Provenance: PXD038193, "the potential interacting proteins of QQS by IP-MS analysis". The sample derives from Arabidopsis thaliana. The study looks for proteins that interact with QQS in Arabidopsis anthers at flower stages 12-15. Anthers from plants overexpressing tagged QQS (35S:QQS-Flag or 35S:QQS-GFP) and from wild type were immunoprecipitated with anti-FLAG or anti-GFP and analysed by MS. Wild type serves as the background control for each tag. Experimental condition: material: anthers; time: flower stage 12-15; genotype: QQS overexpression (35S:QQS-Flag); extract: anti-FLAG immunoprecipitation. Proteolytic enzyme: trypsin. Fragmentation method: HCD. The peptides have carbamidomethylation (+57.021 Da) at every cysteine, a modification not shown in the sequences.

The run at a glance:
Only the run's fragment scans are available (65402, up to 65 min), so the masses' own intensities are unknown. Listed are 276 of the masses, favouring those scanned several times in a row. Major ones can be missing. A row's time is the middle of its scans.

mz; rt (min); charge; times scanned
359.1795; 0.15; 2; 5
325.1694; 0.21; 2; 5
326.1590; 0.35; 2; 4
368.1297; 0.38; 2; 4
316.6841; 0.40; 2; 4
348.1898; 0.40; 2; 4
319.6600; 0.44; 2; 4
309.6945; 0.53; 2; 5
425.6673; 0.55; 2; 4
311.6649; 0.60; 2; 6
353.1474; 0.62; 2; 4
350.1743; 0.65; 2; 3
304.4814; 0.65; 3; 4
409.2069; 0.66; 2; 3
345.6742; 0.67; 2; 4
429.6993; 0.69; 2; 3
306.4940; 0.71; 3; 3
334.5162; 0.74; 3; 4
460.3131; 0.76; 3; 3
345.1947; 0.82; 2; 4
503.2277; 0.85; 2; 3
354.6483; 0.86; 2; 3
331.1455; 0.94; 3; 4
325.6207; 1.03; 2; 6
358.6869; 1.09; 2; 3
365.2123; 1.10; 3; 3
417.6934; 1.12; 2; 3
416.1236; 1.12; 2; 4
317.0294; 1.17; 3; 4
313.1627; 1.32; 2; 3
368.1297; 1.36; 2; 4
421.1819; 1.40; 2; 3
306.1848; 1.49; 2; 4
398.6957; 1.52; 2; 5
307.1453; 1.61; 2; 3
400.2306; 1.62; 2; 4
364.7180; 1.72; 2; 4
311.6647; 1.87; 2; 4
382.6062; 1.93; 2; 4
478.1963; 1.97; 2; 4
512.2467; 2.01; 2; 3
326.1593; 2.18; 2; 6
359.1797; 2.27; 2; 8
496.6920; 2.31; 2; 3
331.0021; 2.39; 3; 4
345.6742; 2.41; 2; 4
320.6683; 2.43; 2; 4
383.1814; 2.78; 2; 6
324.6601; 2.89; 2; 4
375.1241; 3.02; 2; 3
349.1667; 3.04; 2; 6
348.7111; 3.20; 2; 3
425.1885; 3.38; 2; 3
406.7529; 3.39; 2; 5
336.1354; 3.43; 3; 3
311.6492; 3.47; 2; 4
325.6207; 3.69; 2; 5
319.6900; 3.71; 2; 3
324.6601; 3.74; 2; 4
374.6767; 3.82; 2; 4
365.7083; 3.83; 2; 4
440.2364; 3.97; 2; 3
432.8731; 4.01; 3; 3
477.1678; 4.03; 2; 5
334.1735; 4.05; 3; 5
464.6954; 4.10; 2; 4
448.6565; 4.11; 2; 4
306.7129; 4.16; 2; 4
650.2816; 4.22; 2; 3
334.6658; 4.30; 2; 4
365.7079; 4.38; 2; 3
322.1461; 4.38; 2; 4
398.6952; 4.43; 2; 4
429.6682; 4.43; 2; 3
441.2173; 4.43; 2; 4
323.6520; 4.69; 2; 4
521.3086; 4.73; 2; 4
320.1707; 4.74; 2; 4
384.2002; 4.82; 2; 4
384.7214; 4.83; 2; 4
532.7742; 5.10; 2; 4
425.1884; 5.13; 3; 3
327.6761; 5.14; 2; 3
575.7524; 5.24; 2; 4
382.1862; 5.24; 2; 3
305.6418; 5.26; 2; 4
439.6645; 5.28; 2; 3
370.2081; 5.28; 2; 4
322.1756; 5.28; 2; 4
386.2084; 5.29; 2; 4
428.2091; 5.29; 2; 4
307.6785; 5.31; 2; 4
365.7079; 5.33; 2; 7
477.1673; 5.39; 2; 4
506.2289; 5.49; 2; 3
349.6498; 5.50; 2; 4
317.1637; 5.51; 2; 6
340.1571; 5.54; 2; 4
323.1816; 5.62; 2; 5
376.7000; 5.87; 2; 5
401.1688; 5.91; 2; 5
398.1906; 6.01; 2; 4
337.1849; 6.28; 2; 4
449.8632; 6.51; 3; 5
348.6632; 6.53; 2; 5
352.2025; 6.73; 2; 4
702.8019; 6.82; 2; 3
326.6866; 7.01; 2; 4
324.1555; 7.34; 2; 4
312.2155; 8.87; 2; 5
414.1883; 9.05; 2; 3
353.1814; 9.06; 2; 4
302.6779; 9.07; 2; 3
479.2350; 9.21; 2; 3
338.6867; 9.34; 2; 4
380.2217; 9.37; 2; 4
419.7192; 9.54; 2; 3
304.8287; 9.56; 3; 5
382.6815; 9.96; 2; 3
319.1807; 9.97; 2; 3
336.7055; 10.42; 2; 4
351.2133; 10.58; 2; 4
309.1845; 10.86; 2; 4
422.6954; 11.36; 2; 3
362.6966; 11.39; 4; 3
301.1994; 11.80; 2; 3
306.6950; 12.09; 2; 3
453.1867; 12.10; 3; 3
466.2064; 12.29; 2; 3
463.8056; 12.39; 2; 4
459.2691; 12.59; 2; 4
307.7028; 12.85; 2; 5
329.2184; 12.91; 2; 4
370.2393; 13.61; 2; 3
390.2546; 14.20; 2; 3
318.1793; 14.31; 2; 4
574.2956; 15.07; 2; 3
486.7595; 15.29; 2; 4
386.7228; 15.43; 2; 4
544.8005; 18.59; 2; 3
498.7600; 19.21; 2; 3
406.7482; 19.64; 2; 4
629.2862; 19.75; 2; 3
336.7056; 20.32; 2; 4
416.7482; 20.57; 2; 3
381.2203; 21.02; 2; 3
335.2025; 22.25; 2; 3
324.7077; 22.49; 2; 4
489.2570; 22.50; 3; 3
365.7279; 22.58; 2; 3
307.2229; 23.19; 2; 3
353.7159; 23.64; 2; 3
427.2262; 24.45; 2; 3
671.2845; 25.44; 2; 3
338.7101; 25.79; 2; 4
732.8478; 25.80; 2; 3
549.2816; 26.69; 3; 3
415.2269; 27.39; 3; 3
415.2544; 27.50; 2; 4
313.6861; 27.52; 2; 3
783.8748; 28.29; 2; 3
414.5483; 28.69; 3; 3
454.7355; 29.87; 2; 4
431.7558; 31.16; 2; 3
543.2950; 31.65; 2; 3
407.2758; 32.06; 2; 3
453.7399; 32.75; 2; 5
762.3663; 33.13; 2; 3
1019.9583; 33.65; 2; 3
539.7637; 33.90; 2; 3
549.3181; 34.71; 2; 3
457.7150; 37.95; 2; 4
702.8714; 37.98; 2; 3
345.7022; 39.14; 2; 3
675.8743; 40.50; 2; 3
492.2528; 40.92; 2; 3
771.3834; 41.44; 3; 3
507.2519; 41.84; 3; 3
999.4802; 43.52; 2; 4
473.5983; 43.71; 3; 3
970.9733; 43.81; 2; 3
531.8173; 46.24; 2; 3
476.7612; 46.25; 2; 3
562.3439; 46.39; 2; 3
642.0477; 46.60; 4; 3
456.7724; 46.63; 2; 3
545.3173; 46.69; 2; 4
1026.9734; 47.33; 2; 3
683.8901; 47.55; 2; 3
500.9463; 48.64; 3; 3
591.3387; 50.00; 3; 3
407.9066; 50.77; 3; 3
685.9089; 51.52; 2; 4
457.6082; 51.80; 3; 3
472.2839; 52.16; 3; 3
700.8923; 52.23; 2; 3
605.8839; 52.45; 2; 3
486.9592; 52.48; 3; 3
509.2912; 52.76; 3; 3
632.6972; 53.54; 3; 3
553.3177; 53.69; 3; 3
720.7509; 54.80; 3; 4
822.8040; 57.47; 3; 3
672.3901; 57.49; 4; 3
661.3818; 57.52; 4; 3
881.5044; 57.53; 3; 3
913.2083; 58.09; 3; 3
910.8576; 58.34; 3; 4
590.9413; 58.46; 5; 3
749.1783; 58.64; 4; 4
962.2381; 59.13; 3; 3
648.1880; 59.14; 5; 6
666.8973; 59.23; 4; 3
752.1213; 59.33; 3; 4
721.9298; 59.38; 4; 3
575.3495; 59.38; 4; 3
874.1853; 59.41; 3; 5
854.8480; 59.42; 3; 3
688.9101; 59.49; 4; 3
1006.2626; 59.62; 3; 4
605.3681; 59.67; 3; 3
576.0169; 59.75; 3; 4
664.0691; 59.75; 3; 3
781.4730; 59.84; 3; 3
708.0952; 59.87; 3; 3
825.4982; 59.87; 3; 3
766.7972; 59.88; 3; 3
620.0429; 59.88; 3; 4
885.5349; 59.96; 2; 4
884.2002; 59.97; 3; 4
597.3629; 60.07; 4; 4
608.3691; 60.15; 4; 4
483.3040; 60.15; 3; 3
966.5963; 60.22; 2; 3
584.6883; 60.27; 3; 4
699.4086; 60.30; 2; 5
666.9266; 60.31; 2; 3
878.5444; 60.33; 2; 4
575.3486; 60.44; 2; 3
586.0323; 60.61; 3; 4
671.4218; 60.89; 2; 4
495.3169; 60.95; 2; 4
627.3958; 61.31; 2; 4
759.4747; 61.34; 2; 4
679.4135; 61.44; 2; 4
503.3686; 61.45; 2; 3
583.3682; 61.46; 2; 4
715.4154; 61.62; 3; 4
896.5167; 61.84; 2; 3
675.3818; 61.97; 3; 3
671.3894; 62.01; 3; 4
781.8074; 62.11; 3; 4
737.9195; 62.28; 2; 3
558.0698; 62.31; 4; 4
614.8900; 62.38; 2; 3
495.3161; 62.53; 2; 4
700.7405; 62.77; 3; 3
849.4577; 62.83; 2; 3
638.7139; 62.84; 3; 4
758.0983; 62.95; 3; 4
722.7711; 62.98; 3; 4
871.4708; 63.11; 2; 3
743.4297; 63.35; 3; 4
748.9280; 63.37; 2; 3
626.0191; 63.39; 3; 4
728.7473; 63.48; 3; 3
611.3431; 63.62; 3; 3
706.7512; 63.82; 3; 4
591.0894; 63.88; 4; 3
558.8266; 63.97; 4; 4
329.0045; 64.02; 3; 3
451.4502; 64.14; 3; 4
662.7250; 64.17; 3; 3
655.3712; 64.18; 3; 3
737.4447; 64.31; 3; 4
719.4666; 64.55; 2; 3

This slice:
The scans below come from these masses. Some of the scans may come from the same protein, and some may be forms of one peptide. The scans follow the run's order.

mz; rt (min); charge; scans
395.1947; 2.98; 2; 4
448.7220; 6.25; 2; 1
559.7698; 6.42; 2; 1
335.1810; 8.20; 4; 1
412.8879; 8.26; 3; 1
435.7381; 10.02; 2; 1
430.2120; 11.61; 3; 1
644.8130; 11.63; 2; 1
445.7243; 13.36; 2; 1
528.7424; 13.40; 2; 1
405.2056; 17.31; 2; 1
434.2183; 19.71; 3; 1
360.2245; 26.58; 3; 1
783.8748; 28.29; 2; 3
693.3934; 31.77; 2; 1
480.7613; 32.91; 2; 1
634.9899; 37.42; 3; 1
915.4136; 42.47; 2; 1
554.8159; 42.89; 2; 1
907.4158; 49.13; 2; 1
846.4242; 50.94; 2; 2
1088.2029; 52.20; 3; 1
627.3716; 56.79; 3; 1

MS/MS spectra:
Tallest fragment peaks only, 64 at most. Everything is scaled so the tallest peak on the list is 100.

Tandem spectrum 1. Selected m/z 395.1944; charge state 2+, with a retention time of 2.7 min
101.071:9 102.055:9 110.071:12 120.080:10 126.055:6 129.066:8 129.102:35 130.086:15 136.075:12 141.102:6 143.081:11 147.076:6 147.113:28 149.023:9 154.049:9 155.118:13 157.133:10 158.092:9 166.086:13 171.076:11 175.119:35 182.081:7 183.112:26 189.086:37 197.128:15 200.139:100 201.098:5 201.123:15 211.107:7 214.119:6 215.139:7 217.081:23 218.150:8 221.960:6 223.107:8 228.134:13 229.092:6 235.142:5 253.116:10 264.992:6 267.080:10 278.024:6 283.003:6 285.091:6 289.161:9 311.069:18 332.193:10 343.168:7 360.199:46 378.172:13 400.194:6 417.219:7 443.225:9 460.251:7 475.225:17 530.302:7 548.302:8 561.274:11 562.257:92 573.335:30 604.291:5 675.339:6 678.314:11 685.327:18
Rank 1: NLSDGQR (confidence 98%)
From: ABC transporter F family member 1 (ABCF1, Q9FJH6)
Annotation: 200.139 [a2]; 562.257 [y5]; 360.199 [y3]; 175.119 [y1]; 475.225 [y4]; 228.134 [b2]; 158.092 [y1-NH3]; 101.071 [imm(Q)]; 343.168 [y3-NH3]; 211.107 [b2-NH3]; 675.339 [y6]

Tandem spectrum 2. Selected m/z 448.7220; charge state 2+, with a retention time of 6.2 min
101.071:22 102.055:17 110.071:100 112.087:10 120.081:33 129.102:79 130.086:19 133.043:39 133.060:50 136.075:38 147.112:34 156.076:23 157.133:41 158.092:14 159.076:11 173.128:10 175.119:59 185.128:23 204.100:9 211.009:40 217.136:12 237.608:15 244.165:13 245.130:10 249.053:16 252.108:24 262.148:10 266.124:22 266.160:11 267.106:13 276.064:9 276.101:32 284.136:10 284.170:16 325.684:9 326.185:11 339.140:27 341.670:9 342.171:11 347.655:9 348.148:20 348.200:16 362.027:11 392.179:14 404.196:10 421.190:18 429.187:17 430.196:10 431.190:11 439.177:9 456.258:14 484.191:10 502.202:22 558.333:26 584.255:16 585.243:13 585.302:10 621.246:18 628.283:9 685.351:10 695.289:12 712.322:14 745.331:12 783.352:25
Rank 1: IAQYHQH (confidence 99%)
From: ABC transporter F family member 1 (ABCF1, Q9FJH6)
Annotation: 110.071 [imm(H)]; 157.133 [a2]; 136.075 [imm(Y)]; 783.352 [y6]; 185.128 [b2]; 156.076 [y1]; 266.124 [y2-H2O]; 101.071 [imm(Q)]; 348.148 [y5-NH3++]; 421.190 [y3]; 429.187 [internal QYH]; 584.255 [y4]; 392.179 [y6++]; 712.322 [y5]; 267.106 [y2-NH3]; 695.289 [y5-NH3]; 284.136 [y2]

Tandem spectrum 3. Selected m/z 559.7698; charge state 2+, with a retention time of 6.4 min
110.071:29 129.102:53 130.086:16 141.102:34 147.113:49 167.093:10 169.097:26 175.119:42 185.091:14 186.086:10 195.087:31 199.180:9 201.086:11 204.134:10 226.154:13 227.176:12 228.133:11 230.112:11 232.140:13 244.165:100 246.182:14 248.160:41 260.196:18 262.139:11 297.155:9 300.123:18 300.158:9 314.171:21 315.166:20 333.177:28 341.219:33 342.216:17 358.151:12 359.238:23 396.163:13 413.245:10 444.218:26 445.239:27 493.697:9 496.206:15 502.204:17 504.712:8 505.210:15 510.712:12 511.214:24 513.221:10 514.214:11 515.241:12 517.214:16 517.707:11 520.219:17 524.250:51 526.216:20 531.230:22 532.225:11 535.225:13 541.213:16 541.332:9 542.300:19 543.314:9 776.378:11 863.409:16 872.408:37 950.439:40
Rank 1: APSSSSSSSPPK (confidence 99%)
From: Uncharacterized protein At2g14830 (O80969)
Annotation: 244.165 [y2]; 129.102 [y1-H2O]; 524.250 [y11++]; 147.113 [y1]; 950.439 [y10]; 141.102 [a2]; 341.219 [y3]; 169.097 [b2]; 130.086 [y1-NH3]; 863.409 [y9]; 226.154 [y2-H2O]; 515.241 [y11-H2O++]; 776.378 [y8]; 228.133 [a3]

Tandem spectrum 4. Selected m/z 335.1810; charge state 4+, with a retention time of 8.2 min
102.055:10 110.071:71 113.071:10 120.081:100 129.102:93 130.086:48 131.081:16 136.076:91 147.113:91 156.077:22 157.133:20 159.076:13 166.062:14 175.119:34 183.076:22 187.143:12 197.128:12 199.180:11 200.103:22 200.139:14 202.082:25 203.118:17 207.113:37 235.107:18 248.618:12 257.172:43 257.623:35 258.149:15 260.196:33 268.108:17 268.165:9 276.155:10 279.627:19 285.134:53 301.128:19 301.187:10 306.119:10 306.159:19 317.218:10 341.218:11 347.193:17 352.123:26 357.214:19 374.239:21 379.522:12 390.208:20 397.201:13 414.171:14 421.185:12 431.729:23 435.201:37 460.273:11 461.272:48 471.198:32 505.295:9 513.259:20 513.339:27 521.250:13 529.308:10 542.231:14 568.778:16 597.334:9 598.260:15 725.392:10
Rank 1: IAQYHQHLAEK (confidence 99%)
From: ABC transporter F family member 1 (ABCF1, Q9FJH6)
Annotation: 129.102 [y1-H2O]; 147.113 [y1]; 136.076 [imm(Y)]; 110.071 [imm(H)]; 130.086 [y1-NH3]; 431.729 [y7++]; 513.259 [y8++]; 157.133 [a2]; 347.193 [y3]; 568.778 [y9-NH3++]; 460.273 [y4]; 102.055 [imm(E)]; 276.155 [y2]; 725.392 [y6]; 597.334 [y5]
Probable second peptide in the scan: FHEGASNLK, charge 3, m/z 334.84; its peaks: 260.196 [y2]; 285.134 [b2]; 374.239 [y3]; 461.272 [y4]; 471.198 [b4]; 542.231 [b5]

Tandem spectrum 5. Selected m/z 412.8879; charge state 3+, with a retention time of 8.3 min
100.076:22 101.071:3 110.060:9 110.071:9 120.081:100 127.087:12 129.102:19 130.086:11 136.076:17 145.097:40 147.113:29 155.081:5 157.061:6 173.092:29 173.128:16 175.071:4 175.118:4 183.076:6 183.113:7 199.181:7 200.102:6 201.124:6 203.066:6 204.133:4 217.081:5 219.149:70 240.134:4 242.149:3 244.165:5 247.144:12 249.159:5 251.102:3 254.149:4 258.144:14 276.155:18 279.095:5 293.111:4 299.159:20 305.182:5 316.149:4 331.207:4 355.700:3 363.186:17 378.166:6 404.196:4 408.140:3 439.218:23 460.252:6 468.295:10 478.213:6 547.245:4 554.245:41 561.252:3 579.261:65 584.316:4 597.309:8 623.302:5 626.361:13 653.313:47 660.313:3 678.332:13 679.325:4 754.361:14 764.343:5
Rank 1: no confident match

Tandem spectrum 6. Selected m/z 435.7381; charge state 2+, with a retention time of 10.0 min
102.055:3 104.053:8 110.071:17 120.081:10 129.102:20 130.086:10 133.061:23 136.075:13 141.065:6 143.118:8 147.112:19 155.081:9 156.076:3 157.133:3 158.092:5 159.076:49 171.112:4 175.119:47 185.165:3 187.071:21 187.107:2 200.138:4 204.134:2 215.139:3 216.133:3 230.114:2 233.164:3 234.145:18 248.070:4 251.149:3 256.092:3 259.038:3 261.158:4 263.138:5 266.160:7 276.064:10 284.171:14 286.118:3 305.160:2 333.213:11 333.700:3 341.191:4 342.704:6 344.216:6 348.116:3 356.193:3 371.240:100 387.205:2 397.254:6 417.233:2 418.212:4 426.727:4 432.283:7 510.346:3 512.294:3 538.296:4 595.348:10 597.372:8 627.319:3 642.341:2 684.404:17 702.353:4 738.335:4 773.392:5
Rank 1: DASSIIHK (confidence 99%)
From: Ubiquitin C-terminal hydrolases superfamily protein (At4g22285, Q8H148)
Annotation: 159.076 [a2]; 187.071 [b2]; 129.102 [y1-H2O]; 147.112 [y1]; 684.404 [y6]; 110.071 [imm(H)]; 284.171 [y2]; 130.086 [y1-NH3]; 597.372 [y5]; 266.160 [y2-H2O]; 397.254 [y3]; 342.704 [y6++]; 426.727 [prec-H2O++]; 510.346 [y4]; 256.092 [b3-H2O]; 333.700 [y6-H2O++]

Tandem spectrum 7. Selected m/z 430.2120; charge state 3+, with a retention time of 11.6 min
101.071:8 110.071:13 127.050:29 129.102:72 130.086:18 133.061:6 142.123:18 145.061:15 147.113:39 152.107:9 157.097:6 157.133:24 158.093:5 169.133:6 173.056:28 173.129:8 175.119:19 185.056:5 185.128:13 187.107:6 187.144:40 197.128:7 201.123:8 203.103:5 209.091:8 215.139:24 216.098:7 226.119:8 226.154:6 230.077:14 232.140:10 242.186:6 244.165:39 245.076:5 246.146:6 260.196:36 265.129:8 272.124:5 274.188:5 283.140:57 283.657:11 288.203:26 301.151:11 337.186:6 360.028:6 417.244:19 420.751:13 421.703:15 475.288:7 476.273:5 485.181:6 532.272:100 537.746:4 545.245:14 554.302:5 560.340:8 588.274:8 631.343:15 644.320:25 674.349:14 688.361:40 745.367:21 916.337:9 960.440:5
Rank 1: ITNSEHMTDLK (confidence 99%)
From: Chalcone synthase (CHS, P13114)
Annotation: 129.102 [y1-H2O]; 187.144 [a2]; 147.113 [y1]; 260.196 [y2]; 215.139 [b2]; 130.086 [y1-NH3]; 110.071 [imm(H)]; 588.274 [y10++]; 197.128 [b2-H2O]; 242.186 [y2-H2O]; 960.440 [y8]; 476.273 [y4]; 537.746 [y9++]

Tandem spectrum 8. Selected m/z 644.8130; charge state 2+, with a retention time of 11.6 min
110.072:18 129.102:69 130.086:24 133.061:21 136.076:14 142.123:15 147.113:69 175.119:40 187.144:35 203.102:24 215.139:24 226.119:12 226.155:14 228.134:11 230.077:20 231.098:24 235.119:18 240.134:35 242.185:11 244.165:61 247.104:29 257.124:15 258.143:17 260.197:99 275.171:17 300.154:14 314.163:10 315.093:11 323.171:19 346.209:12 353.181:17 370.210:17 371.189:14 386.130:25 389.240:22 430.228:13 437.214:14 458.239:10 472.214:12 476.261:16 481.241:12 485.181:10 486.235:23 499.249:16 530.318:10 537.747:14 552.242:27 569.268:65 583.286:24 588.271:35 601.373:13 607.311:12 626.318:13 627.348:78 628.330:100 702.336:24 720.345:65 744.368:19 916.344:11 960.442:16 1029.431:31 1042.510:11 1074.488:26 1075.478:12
Same neutral mass as scan 7, at another charge and at about the same time. Recurring here: that scan's b2, y1, y2, y8, y9++ and y10++.
Rank 1: ITNSEHMTDLK (confidence 99%)
From: Chalcone synthase (CHS, P13114)
Annotation: 260.197 [y2]; 129.102 [y1-H2O]; 147.113 [y1]; 588.271 [y10++]; 187.144 [a2]; 1029.431 [b9]; 1074.488 [y9]; 215.139 [b2]; 130.086 [y1-NH3]; 744.368 [y6]; 110.072 [imm(H)]; 960.442 [y8]; 537.747 [y9++]; 437.214 [y7++]; 607.311 [y5]; 472.214 [y8-NH3++]; 242.185 [y2-H2O]; 485.181 [internal SEHM]

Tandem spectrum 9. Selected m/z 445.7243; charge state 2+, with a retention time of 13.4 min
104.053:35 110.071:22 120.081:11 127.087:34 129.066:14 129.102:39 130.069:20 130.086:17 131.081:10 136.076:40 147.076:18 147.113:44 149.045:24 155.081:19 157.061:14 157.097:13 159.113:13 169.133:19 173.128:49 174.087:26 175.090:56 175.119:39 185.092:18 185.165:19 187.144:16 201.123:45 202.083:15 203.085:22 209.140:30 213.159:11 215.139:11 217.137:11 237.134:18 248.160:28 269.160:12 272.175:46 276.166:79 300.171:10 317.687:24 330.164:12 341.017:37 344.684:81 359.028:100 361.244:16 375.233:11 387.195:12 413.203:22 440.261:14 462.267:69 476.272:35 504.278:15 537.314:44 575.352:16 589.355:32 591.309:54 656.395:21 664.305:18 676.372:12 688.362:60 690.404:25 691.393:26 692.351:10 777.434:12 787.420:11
Rank 1: MAPSLDTR (confidence 98%)
From: Chalcone synthase (CHS, P13114)
Annotation: 344.684 [y6++]; 276.166 [y2]; 688.362 [y6]; 175.090 [a2]; 591.309 [y5]; 175.119 [y1]; 104.053 [imm(M)]; 413.203 [internal PSLD]; 203.085 [b2]; 504.278 [y4]; 330.164 [internal LDT]

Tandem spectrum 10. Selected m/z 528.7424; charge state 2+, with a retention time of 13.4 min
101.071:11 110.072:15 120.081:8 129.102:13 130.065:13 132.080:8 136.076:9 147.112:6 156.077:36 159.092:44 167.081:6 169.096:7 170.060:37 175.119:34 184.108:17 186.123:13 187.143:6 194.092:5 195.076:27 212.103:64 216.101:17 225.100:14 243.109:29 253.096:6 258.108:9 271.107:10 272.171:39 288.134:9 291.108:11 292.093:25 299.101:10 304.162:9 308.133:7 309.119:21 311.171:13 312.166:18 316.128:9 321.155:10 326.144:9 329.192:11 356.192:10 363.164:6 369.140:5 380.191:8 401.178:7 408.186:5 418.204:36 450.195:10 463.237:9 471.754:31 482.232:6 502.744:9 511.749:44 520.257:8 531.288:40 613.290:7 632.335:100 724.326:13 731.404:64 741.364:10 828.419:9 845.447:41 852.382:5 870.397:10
Rank 1: WEQEQISH (confidence 99%)
From: ABC transporter F family member 1 (ABCF1, Q9FJH6)
Annotation: 159.092 [imm(W)]; 156.077 [y1]; 243.109 [y2]; 110.072 [imm(H)]; 225.100 [y2-H2O]; 724.326 [y6-NH3]; 101.071 [imm(Q)]; 356.192 [y3]; 741.364 [y6]; 870.397 [y7]; 288.134 [a2]; 316.128 [b2]; 613.290 [y5]; 852.382 [y7-H2O]

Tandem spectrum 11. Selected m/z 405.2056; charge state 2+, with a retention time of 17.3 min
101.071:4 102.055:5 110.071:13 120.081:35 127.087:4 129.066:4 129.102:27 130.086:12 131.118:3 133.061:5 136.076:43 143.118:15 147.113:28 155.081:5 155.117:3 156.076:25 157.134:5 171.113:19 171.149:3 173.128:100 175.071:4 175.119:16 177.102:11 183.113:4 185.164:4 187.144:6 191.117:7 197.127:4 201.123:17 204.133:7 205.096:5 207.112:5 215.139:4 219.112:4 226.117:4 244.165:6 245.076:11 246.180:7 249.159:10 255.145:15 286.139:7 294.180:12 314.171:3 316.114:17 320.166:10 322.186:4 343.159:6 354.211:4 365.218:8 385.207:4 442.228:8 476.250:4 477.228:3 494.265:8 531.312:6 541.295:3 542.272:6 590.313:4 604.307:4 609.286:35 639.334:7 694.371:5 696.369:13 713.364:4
Rank 1: SLDEAFK (confidence 98%)
From: Chalcone synthase (CHS, P13114) (or a close relative)
Annotation: 173.128 [a2]; 120.081 [imm(F)]; 609.286 [y5]; 147.113 [y1]; 129.102 [y1-H2O]; 201.123 [b2]; 316.114 [internal DEA]; 130.086 [y1-NH3]; 294.180 [y2]; 365.218 [y3]; 494.265 [y4]; 102.055 [imm(E)]; 183.113 [b2-H2O]; 476.250 [y4-H2O]; 477.228 [y4-NH3]

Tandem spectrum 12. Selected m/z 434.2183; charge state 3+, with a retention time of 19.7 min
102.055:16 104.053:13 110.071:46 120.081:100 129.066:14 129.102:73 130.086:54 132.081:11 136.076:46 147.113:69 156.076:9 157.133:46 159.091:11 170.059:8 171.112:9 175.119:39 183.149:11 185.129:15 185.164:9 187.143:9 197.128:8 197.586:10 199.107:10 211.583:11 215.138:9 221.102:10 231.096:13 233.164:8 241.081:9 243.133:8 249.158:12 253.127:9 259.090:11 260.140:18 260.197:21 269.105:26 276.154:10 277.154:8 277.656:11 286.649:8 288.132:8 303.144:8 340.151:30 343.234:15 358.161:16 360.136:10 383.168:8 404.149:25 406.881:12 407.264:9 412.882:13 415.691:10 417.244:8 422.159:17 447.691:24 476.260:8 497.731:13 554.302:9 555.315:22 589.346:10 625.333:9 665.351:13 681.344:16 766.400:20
Rank 1: HM[Oxidation]HLTEEFLK (confidence 90%); HMH[Oxidation]LTEEFLK (confidence 5%)
From: Chalcone synthase (CHS, P13114)
Annotation, assuming the first: 120.081 [imm(F)]; 129.102 [y1-H2O]; 147.113 [y1]; 130.086 [y1-NH3]; 110.071 [imm(H)]; 404.149 [b3-H2O]; 447.691 [b7++]; 260.197 [y2]; 766.400 [y6]; 422.159 [b3]; 358.161 [b3-CH4SO]; 102.055 [imm(E)]; 104.053 [imm(M)]; 665.351 [y5]; 412.882 [prec-CH4SO+++]; 211.583 [b3++]; 221.102 [b2-CH4SO]; 407.264 [y3]; 383.168 [b6++]

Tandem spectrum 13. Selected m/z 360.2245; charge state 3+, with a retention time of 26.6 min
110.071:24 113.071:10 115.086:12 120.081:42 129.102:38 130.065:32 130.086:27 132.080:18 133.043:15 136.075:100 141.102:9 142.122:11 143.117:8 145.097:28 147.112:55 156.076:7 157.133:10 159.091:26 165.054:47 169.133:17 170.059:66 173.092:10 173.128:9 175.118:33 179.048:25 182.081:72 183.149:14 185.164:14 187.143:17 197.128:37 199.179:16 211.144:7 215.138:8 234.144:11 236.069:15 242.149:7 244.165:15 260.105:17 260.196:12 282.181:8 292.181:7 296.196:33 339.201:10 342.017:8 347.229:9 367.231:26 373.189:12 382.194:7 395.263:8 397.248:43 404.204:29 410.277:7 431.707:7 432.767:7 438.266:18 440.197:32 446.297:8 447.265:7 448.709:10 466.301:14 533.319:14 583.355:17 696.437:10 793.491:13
Rank 1: LTAPLHVLSK (confidence 99%)
From: WD-40 repeat-containing protein MSI3 (MSI3, O22469)
Annotation: 147.112 [y1]; 397.248 [y7++]; 129.102 [y1-H2O]; 197.128 [b2-H2O]; 130.086 [y1-NH3]; 110.071 [imm(H)]; 583.355 [y5]; 187.143 [a2]; 793.491 [y7]; 234.144 [y2]; 696.437 [y6]; 347.229 [y3]; 282.181 [internal APL]; 446.297 [y4]; 215.138 [b2]; 432.767 [y8++]; 292.181 [y5++]

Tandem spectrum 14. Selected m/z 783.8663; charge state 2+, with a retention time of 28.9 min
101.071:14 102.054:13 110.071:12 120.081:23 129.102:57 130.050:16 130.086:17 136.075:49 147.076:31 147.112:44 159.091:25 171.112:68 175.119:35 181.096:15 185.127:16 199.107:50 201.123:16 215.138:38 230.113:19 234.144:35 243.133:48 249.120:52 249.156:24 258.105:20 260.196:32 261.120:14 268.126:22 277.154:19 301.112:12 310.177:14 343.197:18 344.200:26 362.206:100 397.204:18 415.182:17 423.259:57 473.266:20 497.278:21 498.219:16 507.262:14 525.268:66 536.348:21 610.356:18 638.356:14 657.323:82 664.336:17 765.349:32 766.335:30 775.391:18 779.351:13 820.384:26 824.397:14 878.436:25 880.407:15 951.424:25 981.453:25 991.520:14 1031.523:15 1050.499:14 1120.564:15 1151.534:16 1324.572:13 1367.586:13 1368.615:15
Rank 1: IEEDVTSEVEMASK (confidence 90%)
From: Protein IQ-DOMAIN 32 (IQD32, Q9FXI5)
Annotation: 129.102 [y1-H2O]; 243.133 [b2]; 147.112 [y1]; 215.138 [a2]; 234.144 [y2]; 981.453 [y9]; 664.336 [y6]; 130.086 [y1-NH3]; 880.407 [y8]; 102.054 [imm(E)]
Probable second peptide in the scan: PTSETVMYPYYSK, charge 2, m/z 783.36; its peaks: 199.107 [b2]; 397.204 [y3]; 415.182 [b4]; 657.323 [y5]; 820.384 [y6]; 951.424 [y7]; 1050.499 [y8]; 1151.534 [y9]

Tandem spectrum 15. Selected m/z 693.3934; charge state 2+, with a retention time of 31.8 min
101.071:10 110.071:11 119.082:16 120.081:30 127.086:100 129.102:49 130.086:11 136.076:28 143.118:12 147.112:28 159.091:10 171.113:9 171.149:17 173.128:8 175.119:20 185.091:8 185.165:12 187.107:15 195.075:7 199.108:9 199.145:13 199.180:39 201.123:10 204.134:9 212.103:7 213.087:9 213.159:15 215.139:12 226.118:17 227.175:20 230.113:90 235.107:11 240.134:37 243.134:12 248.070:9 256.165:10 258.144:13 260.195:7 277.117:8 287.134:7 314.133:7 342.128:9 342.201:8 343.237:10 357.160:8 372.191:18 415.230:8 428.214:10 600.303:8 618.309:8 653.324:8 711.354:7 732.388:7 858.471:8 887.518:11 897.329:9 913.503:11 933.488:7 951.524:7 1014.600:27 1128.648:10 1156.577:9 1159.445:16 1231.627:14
Rank 1: EKNPTLVNFPVK (confidence 90%)
From: Ubiquitin C-terminal hydrolases superfamily protein (At4g22285, Q8H148)
Annotation: 129.102 [y1-H2O]; 240.134 [b2-H2O]; 120.081 [imm(F)]; 147.112 [y1]; 1014.600 [y9]; 372.191 [b3]; 258.144 [b2]; 130.086 [y1-NH3]; 1128.648 [y10]; 343.237 [y3]

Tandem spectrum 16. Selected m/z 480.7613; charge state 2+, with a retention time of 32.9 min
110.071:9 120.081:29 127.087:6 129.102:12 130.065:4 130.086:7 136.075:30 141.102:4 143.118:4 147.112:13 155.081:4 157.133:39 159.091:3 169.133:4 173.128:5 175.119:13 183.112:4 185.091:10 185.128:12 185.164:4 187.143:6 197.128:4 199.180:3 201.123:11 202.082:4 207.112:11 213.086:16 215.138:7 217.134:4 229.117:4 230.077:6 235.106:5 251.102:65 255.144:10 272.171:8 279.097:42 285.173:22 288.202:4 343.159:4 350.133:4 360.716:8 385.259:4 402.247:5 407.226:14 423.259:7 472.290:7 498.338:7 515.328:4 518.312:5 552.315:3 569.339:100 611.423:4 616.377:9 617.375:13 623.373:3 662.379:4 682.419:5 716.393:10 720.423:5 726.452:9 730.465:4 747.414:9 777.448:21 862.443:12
Rank 1: DYIPSLPR (confidence 99%)
From: Ubiquitin C-terminal hydrolases superfamily protein (At4g22285, Q8H148)
Annotation: 569.339 [y5]; 251.102 [a2]; 279.097 [b2]; 136.075 [imm(Y)]; 285.173 [y5++]; 175.119 [y1]; 201.123 [internal SL]; 255.144 [y2-NH3]; 185.091 [internal PS]; 272.171 [y2]; 472.290 [y4]; 682.419 [y6]; 173.128 [internal SL-CO]; 385.259 [y3]; 183.112 [internal SL-H2O]; 552.315 [y5-NH3]
Probable second peptide in the scan: YADIIIPR, charge 2, m/z 480.78; its peaks: 235.106 [b2]; 350.133 [b3]; 498.338 [y4]; 611.423 [y5]; 726.452 [y6]

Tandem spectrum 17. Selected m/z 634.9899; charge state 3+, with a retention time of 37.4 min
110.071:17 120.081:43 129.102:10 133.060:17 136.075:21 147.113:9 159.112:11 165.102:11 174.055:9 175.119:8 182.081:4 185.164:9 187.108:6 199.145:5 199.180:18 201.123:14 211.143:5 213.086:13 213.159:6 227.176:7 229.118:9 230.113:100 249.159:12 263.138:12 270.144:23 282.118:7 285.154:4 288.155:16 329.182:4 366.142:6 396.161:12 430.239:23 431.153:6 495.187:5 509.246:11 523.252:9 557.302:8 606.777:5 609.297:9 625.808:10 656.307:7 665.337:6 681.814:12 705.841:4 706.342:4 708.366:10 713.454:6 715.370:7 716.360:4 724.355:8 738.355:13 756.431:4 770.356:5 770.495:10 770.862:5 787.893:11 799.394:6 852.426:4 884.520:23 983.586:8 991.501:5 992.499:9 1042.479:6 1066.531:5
Rank 1: GSHNIGVAMATEHGLVVPN (confidence 99%)
From: Lipoamide acyltransferase component of branched-chain alpha-keto acid dehydrogenase complex, mitochondrial (BCE2, Q9M7Z1)
Annotation: 230.113 [y2]; 110.071 [imm(H)]; 133.060 [y1]; 213.086 [y2-NH3]; 738.355 [b15++]; 681.814 [b14++]; 396.161 [b4]; 787.893 [b16++]; 509.246 [b5]; 282.118 [b3]; 665.337 [b7]; 285.154 [internal NIG]; 329.182 [y3]

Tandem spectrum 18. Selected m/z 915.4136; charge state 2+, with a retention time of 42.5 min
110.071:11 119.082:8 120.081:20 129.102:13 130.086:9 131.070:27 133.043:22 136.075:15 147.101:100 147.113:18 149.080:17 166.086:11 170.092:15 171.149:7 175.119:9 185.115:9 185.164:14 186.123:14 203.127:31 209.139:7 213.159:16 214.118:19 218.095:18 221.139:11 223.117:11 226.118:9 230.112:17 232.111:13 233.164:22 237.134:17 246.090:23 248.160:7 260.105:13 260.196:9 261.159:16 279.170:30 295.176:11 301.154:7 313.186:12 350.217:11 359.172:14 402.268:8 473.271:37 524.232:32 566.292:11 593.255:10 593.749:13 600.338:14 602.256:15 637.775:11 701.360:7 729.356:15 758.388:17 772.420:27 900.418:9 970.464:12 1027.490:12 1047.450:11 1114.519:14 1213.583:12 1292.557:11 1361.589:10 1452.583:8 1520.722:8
Rank 1: HVLSEYGNM[Oxidation]SSACVLF (confidence 99%)
From: Chalcone synthase (CHS, P13114)
Annotation: 524.232 [b9++]; 279.170 [y2]; 133.043 [imm(C(cam))]; 120.081 [imm(F)]; 237.134 [b2]; 261.159 [y2-H2O]; 602.256 [b11-H2O++]; 729.356 [b6]; 136.075 [imm(Y)]; 566.292 [b5]; 110.071 [imm(H)]; 1047.450 [b9]; 1292.557 [b12]; 350.217 [b3]; 166.086 [y1]; 637.775 [b12-H2O++]; 900.418 [b8]; 1452.583 [b13]; 209.139 [a2]; 701.360 [a6]

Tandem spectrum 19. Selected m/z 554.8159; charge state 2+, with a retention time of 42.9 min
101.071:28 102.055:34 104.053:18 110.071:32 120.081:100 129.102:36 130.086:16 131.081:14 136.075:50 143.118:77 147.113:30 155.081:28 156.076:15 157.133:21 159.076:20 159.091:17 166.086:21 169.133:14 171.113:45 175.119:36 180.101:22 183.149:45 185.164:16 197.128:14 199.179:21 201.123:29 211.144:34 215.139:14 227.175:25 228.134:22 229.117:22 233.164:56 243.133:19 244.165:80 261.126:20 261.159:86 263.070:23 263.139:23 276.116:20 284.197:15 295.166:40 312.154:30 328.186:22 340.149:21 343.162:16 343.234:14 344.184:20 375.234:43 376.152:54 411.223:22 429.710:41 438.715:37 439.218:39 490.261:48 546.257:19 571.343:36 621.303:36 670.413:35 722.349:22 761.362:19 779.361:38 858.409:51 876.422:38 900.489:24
Rank 1: [Gln->pyro-Glu]-QDIVVVEVPK (confidence 90%)
From: Chalcone synthase (CHS, P13114)
Annotation: 244.165 [y2]; 439.218 [b4]; 129.102 [y1-H2O]; 571.343 [y5]; 670.413 [y6]; 102.055 [imm(E)]; 312.154 [a3]; 147.113 [y1]; 101.071 [imm(Q)]; 411.223 [a4]; 340.149 [b3]; 130.086 [y1-NH3]; 343.234 [y3]

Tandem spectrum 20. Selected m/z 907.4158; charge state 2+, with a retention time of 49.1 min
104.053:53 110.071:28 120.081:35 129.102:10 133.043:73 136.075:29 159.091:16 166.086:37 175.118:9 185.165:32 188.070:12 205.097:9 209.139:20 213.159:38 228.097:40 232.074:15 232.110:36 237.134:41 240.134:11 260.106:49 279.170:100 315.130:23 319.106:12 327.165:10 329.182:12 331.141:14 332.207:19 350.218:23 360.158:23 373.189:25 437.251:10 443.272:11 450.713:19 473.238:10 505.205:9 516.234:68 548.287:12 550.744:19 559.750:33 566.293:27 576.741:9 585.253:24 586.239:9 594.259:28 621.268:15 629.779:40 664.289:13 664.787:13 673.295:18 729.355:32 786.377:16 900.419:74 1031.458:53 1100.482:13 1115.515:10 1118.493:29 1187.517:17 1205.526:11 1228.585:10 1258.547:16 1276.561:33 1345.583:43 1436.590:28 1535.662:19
Relative to scan 18, this peptide measures about 16.00 Da lighter. Shared peaks include scan 18's b2, b3, b5, b6, b8, y1 and y2. Moved by the same mass, divided by the ion's charge: scan 18's b9 to 1031.458, b9++ to 516.234, b12 to 1276.561, b13 to 1436.590.
Rank 1: HVLSEYGNMSSACVLF (confidence 99%)
From: Chalcone synthase (CHS, P13114)
Annotation: 279.170 [y2]; 900.419 [b8]; 133.043 [imm(C(cam))]; 516.234 [b9++]; 1031.458 [b9]; 104.053 [imm(M)]; 260.106 [internal CV]; 237.134 [b2]; 629.779 [b12-H2O++]; 213.159 [internal VL]; 166.086 [y1]; 232.110 [internal CV-CO]; 120.081 [imm(F)]; 559.750 [b10++]; 1276.561 [b12]; 729.355 [b6]; 185.165 [internal VL-CO]; 136.075 [imm(Y)]; 1118.493 [b10]; 594.259 [b11-H2O++]; 110.071 [imm(H)]; 1436.590 [b13]; 566.293 [b5]; 373.189 [internal CVL]; 350.218 [b3]; 209.139 [a2]; 1535.662 [b14]; 332.207 [b3-H2O]; 450.713 [b8++]; 550.744 [b10-H2O++]; 1187.517 [b11-H2O]; 1258.547 [b12-H2O]; 786.377 [b7]; 232.074 [internal AC]; 331.141 [internal ACV]; 1100.482 [b10-H2O]; 319.106 [internal SAC]; 548.287 [b5-H2O]; 1205.526 [b11]; 437.251 [b4]

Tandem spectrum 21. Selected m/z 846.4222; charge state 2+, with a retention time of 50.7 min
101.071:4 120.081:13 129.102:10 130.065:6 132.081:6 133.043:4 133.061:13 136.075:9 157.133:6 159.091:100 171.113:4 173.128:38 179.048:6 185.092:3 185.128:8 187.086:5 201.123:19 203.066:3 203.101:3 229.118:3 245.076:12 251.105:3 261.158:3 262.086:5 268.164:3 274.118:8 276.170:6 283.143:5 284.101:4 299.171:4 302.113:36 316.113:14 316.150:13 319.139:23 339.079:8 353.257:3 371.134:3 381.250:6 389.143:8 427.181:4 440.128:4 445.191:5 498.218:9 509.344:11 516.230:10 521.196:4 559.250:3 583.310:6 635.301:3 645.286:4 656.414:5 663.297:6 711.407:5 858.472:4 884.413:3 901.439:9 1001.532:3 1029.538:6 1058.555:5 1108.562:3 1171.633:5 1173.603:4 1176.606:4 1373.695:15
Against scan 11, the neutral mass is about 882.43 Da heavier. Recurring here: that scan's b2. Shifted by that mass: scan 11's y1 to 1029.538 (y9 here), y2 to 1176.606 (y10 here).
Rank 1: SLDEAFKPLGISDWN (confidence 99%)
From: Chalcone synthase (CHS, P13114)
Annotation: 159.091 [imm(W)]; 173.128 [a2]; 302.113 [y2-NH3]; 319.139 [y2]; 201.123 [b2]; 1373.695 [b13]; 316.113 [internal DEA]; 133.061 [y1]; 120.081 [imm(F)]; 316.150 [b3]; 245.076 [internal DE]; 516.230 [b5]; 901.439 [y8]; 498.218 [b5-H2O]; 389.143 [internal SDW]; 663.297 [b6]; 381.250 [internal PLGI]; 583.310 [internal PLGISD]; 276.170 [internal FK]; 1029.538 [y9]; 1171.633 [b11]; 445.191 [b4]; 1058.555 [b10]; 427.181 [b4-H2O]; 645.286 [b6-H2O]; 1176.606 [y10]; 521.196 [y4]; 171.113 [internal LG]; 884.413 [y8-NH3]; 268.164 [internal PLG]; 1001.532 [b9]; 371.134 [internal SDW-H2O]; 203.066 [internal SD]; 229.118 [internal LD]; 635.301 [a6]

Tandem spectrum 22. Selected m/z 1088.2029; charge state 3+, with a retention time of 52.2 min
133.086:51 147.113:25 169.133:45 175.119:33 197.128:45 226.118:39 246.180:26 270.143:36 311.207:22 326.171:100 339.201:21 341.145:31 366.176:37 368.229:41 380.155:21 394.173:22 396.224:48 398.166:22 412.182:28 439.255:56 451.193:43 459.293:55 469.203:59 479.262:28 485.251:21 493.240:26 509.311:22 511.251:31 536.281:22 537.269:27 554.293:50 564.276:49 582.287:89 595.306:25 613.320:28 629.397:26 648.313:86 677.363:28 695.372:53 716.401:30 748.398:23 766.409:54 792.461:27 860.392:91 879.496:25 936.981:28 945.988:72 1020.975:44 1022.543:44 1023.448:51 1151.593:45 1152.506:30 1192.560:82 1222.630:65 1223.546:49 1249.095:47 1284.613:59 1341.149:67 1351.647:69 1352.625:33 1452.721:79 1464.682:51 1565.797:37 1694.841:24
Rank 1: ADGPAGILAIGTANPENHVLQAEYPDYYFR (confidence 98%)
From: Chalcone synthase (CHS, P13114)
Annotation: 860.392 [y6]; 582.287 [b7]; 648.313 [y4]; 1192.560 [y20++]; 1452.721 [y26-H2O++]; 1341.149 [y23++]; 1222.630 [b14]; 1284.613 [y22++]; 469.203 [b6]; 766.409 [b9]; 695.372 [b8]; 1023.448 [y7]; 1464.682 [y11]; 554.293 [a7]; 1223.546 [y9]; 564.276 [b7-H2O]; 1249.095 [y21++]; 1020.975 [y16++]; 451.193 [b6-H2O]; 226.118 [internal GPA]; 175.119 [y1]; 341.145 [b4]; 1152.506 [y8]; 677.363 [b8-H2O]; 412.182 [b5]; 879.496 [b10]; 748.398 [b9-H2O]; 394.173 [b5-H2O]; 339.201 [internal PAGI]; 485.251 [y3]

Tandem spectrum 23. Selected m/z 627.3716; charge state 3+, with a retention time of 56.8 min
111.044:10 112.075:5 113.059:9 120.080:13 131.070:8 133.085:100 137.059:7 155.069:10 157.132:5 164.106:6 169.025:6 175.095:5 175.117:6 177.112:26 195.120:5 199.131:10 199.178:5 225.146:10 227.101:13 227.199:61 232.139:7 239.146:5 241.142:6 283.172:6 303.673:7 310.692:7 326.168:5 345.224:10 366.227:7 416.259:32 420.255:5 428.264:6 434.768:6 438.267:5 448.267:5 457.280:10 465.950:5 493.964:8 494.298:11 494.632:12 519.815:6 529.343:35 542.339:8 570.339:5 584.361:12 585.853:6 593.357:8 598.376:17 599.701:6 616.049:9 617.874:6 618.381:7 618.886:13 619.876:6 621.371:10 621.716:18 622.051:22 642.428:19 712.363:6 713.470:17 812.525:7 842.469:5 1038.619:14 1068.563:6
Rank 1: FGSPLLNLPEVAIIALGR (confidence 99%)
From: Lipoamide acyltransferase component of branched-chain alpha-keto acid dehydrogenase complex, mitochondrial (BCE2, Q9M7Z1)
Annotation: 529.343 [y5]; 416.259 [y4]; 642.428 [y6]; 713.470 [y7]; 1038.619 [y10]; 120.080 [imm(F)]; 345.224 [y3]; 621.371 [prec-H2O+++]; 232.139 [y2]; 812.525 [y8]; 519.815 [y10++]; 1068.563 [b10]; 712.363 [b7-NH3]; 175.117 [y1]; 842.469 [b8]; 438.267 [internal PLLN]; 326.168 [internal PEV]

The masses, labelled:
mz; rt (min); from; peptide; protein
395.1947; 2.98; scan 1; NLSDGQR; ABCF1
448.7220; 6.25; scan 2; IAQYHQH; ABCF1
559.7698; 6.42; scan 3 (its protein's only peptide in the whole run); APSSSSSSSPPK; Uncharacterized protein At2g14830 (O80969) (rests on one peptide)
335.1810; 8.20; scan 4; IAQYHQHLAEK; ABCF1
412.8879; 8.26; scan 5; no label; -
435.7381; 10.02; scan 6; DASSIIHK; Ubiquitin C-terminal hydrolases superfamily protein (Q8H148)
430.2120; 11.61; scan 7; ITNSEHMTDLK; CHS
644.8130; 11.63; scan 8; ITNSEHMTDLK; CHS
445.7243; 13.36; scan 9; MAPSLDTR; CHS
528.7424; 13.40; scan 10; WEQEQISH; ABCF1
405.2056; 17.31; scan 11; SLDEAFK; CHS (or a close relative)
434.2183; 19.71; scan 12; HM[Oxidation]HLTEEFLK (site uncertain); CHS
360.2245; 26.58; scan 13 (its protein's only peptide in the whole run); LTAPLHVLSK; MSI3 (rests on one peptide)
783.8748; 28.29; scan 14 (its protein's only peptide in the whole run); IEEDVTSEVEMASK; IQD32 (rests on one peptide)
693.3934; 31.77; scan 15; EKNPTLVNFPVK; Ubiquitin C-terminal hydrolases superfamily protein (Q8H148)
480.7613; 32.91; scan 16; DYIPSLPR; Ubiquitin C-terminal hydrolases superfamily protein (Q8H148)
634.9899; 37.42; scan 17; GSHNIGVAMATEHGLVVPN; BCE2
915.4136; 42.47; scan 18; HVLSEYGNM[Oxidation]SSACVLF; CHS
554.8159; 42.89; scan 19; [Gln->pyro-Glu]-QDIVVVEVPK; CHS
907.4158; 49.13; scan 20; HVLSEYGNMSSACVLF; CHS
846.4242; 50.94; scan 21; SLDEAFKPLGISDWN; CHS
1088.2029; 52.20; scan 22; ADGPAGILAIGTANPENHVLQAEYPDYYFR; CHS
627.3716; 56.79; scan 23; FGSPLLNLPEVAIIALGR; BCE2

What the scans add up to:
- Scans 1, 2, 4 and 10: 4 peptides of ABC transporter F family member 1 (ABCF1, Q9FJH6). These scans cover residues 314-321, 445-455 and 498-504 of its 595 residues.
- Scans 6, 15 and 16: 3 peptides of Ubiquitin C-terminal hydrolases superfamily protein (At4g22285, Q8H148). These scans cover residues 338-345, 446-457 and 463-470 of its 541 residues.
- Scans 7, 8, 9, 11, 12, 18, 19, 20, 21 and 22: 8 peptides of Chalcone synthase (CHS, P13114). These scans cover residues 18-58, 74-83, 92-109, 288-302 and 335-350 of its 395 residues. 1 of the peptides could also come from a close relative.
- Scans 17 and 23: 2 peptides of Lipoamide acyltransferase component of branched-chain alpha-keto acid dehydrogenase complex, mitochondrial (BCE2, Q9M7Z1). These scans cover residues 341-359 and 409-426 of its 483 residues.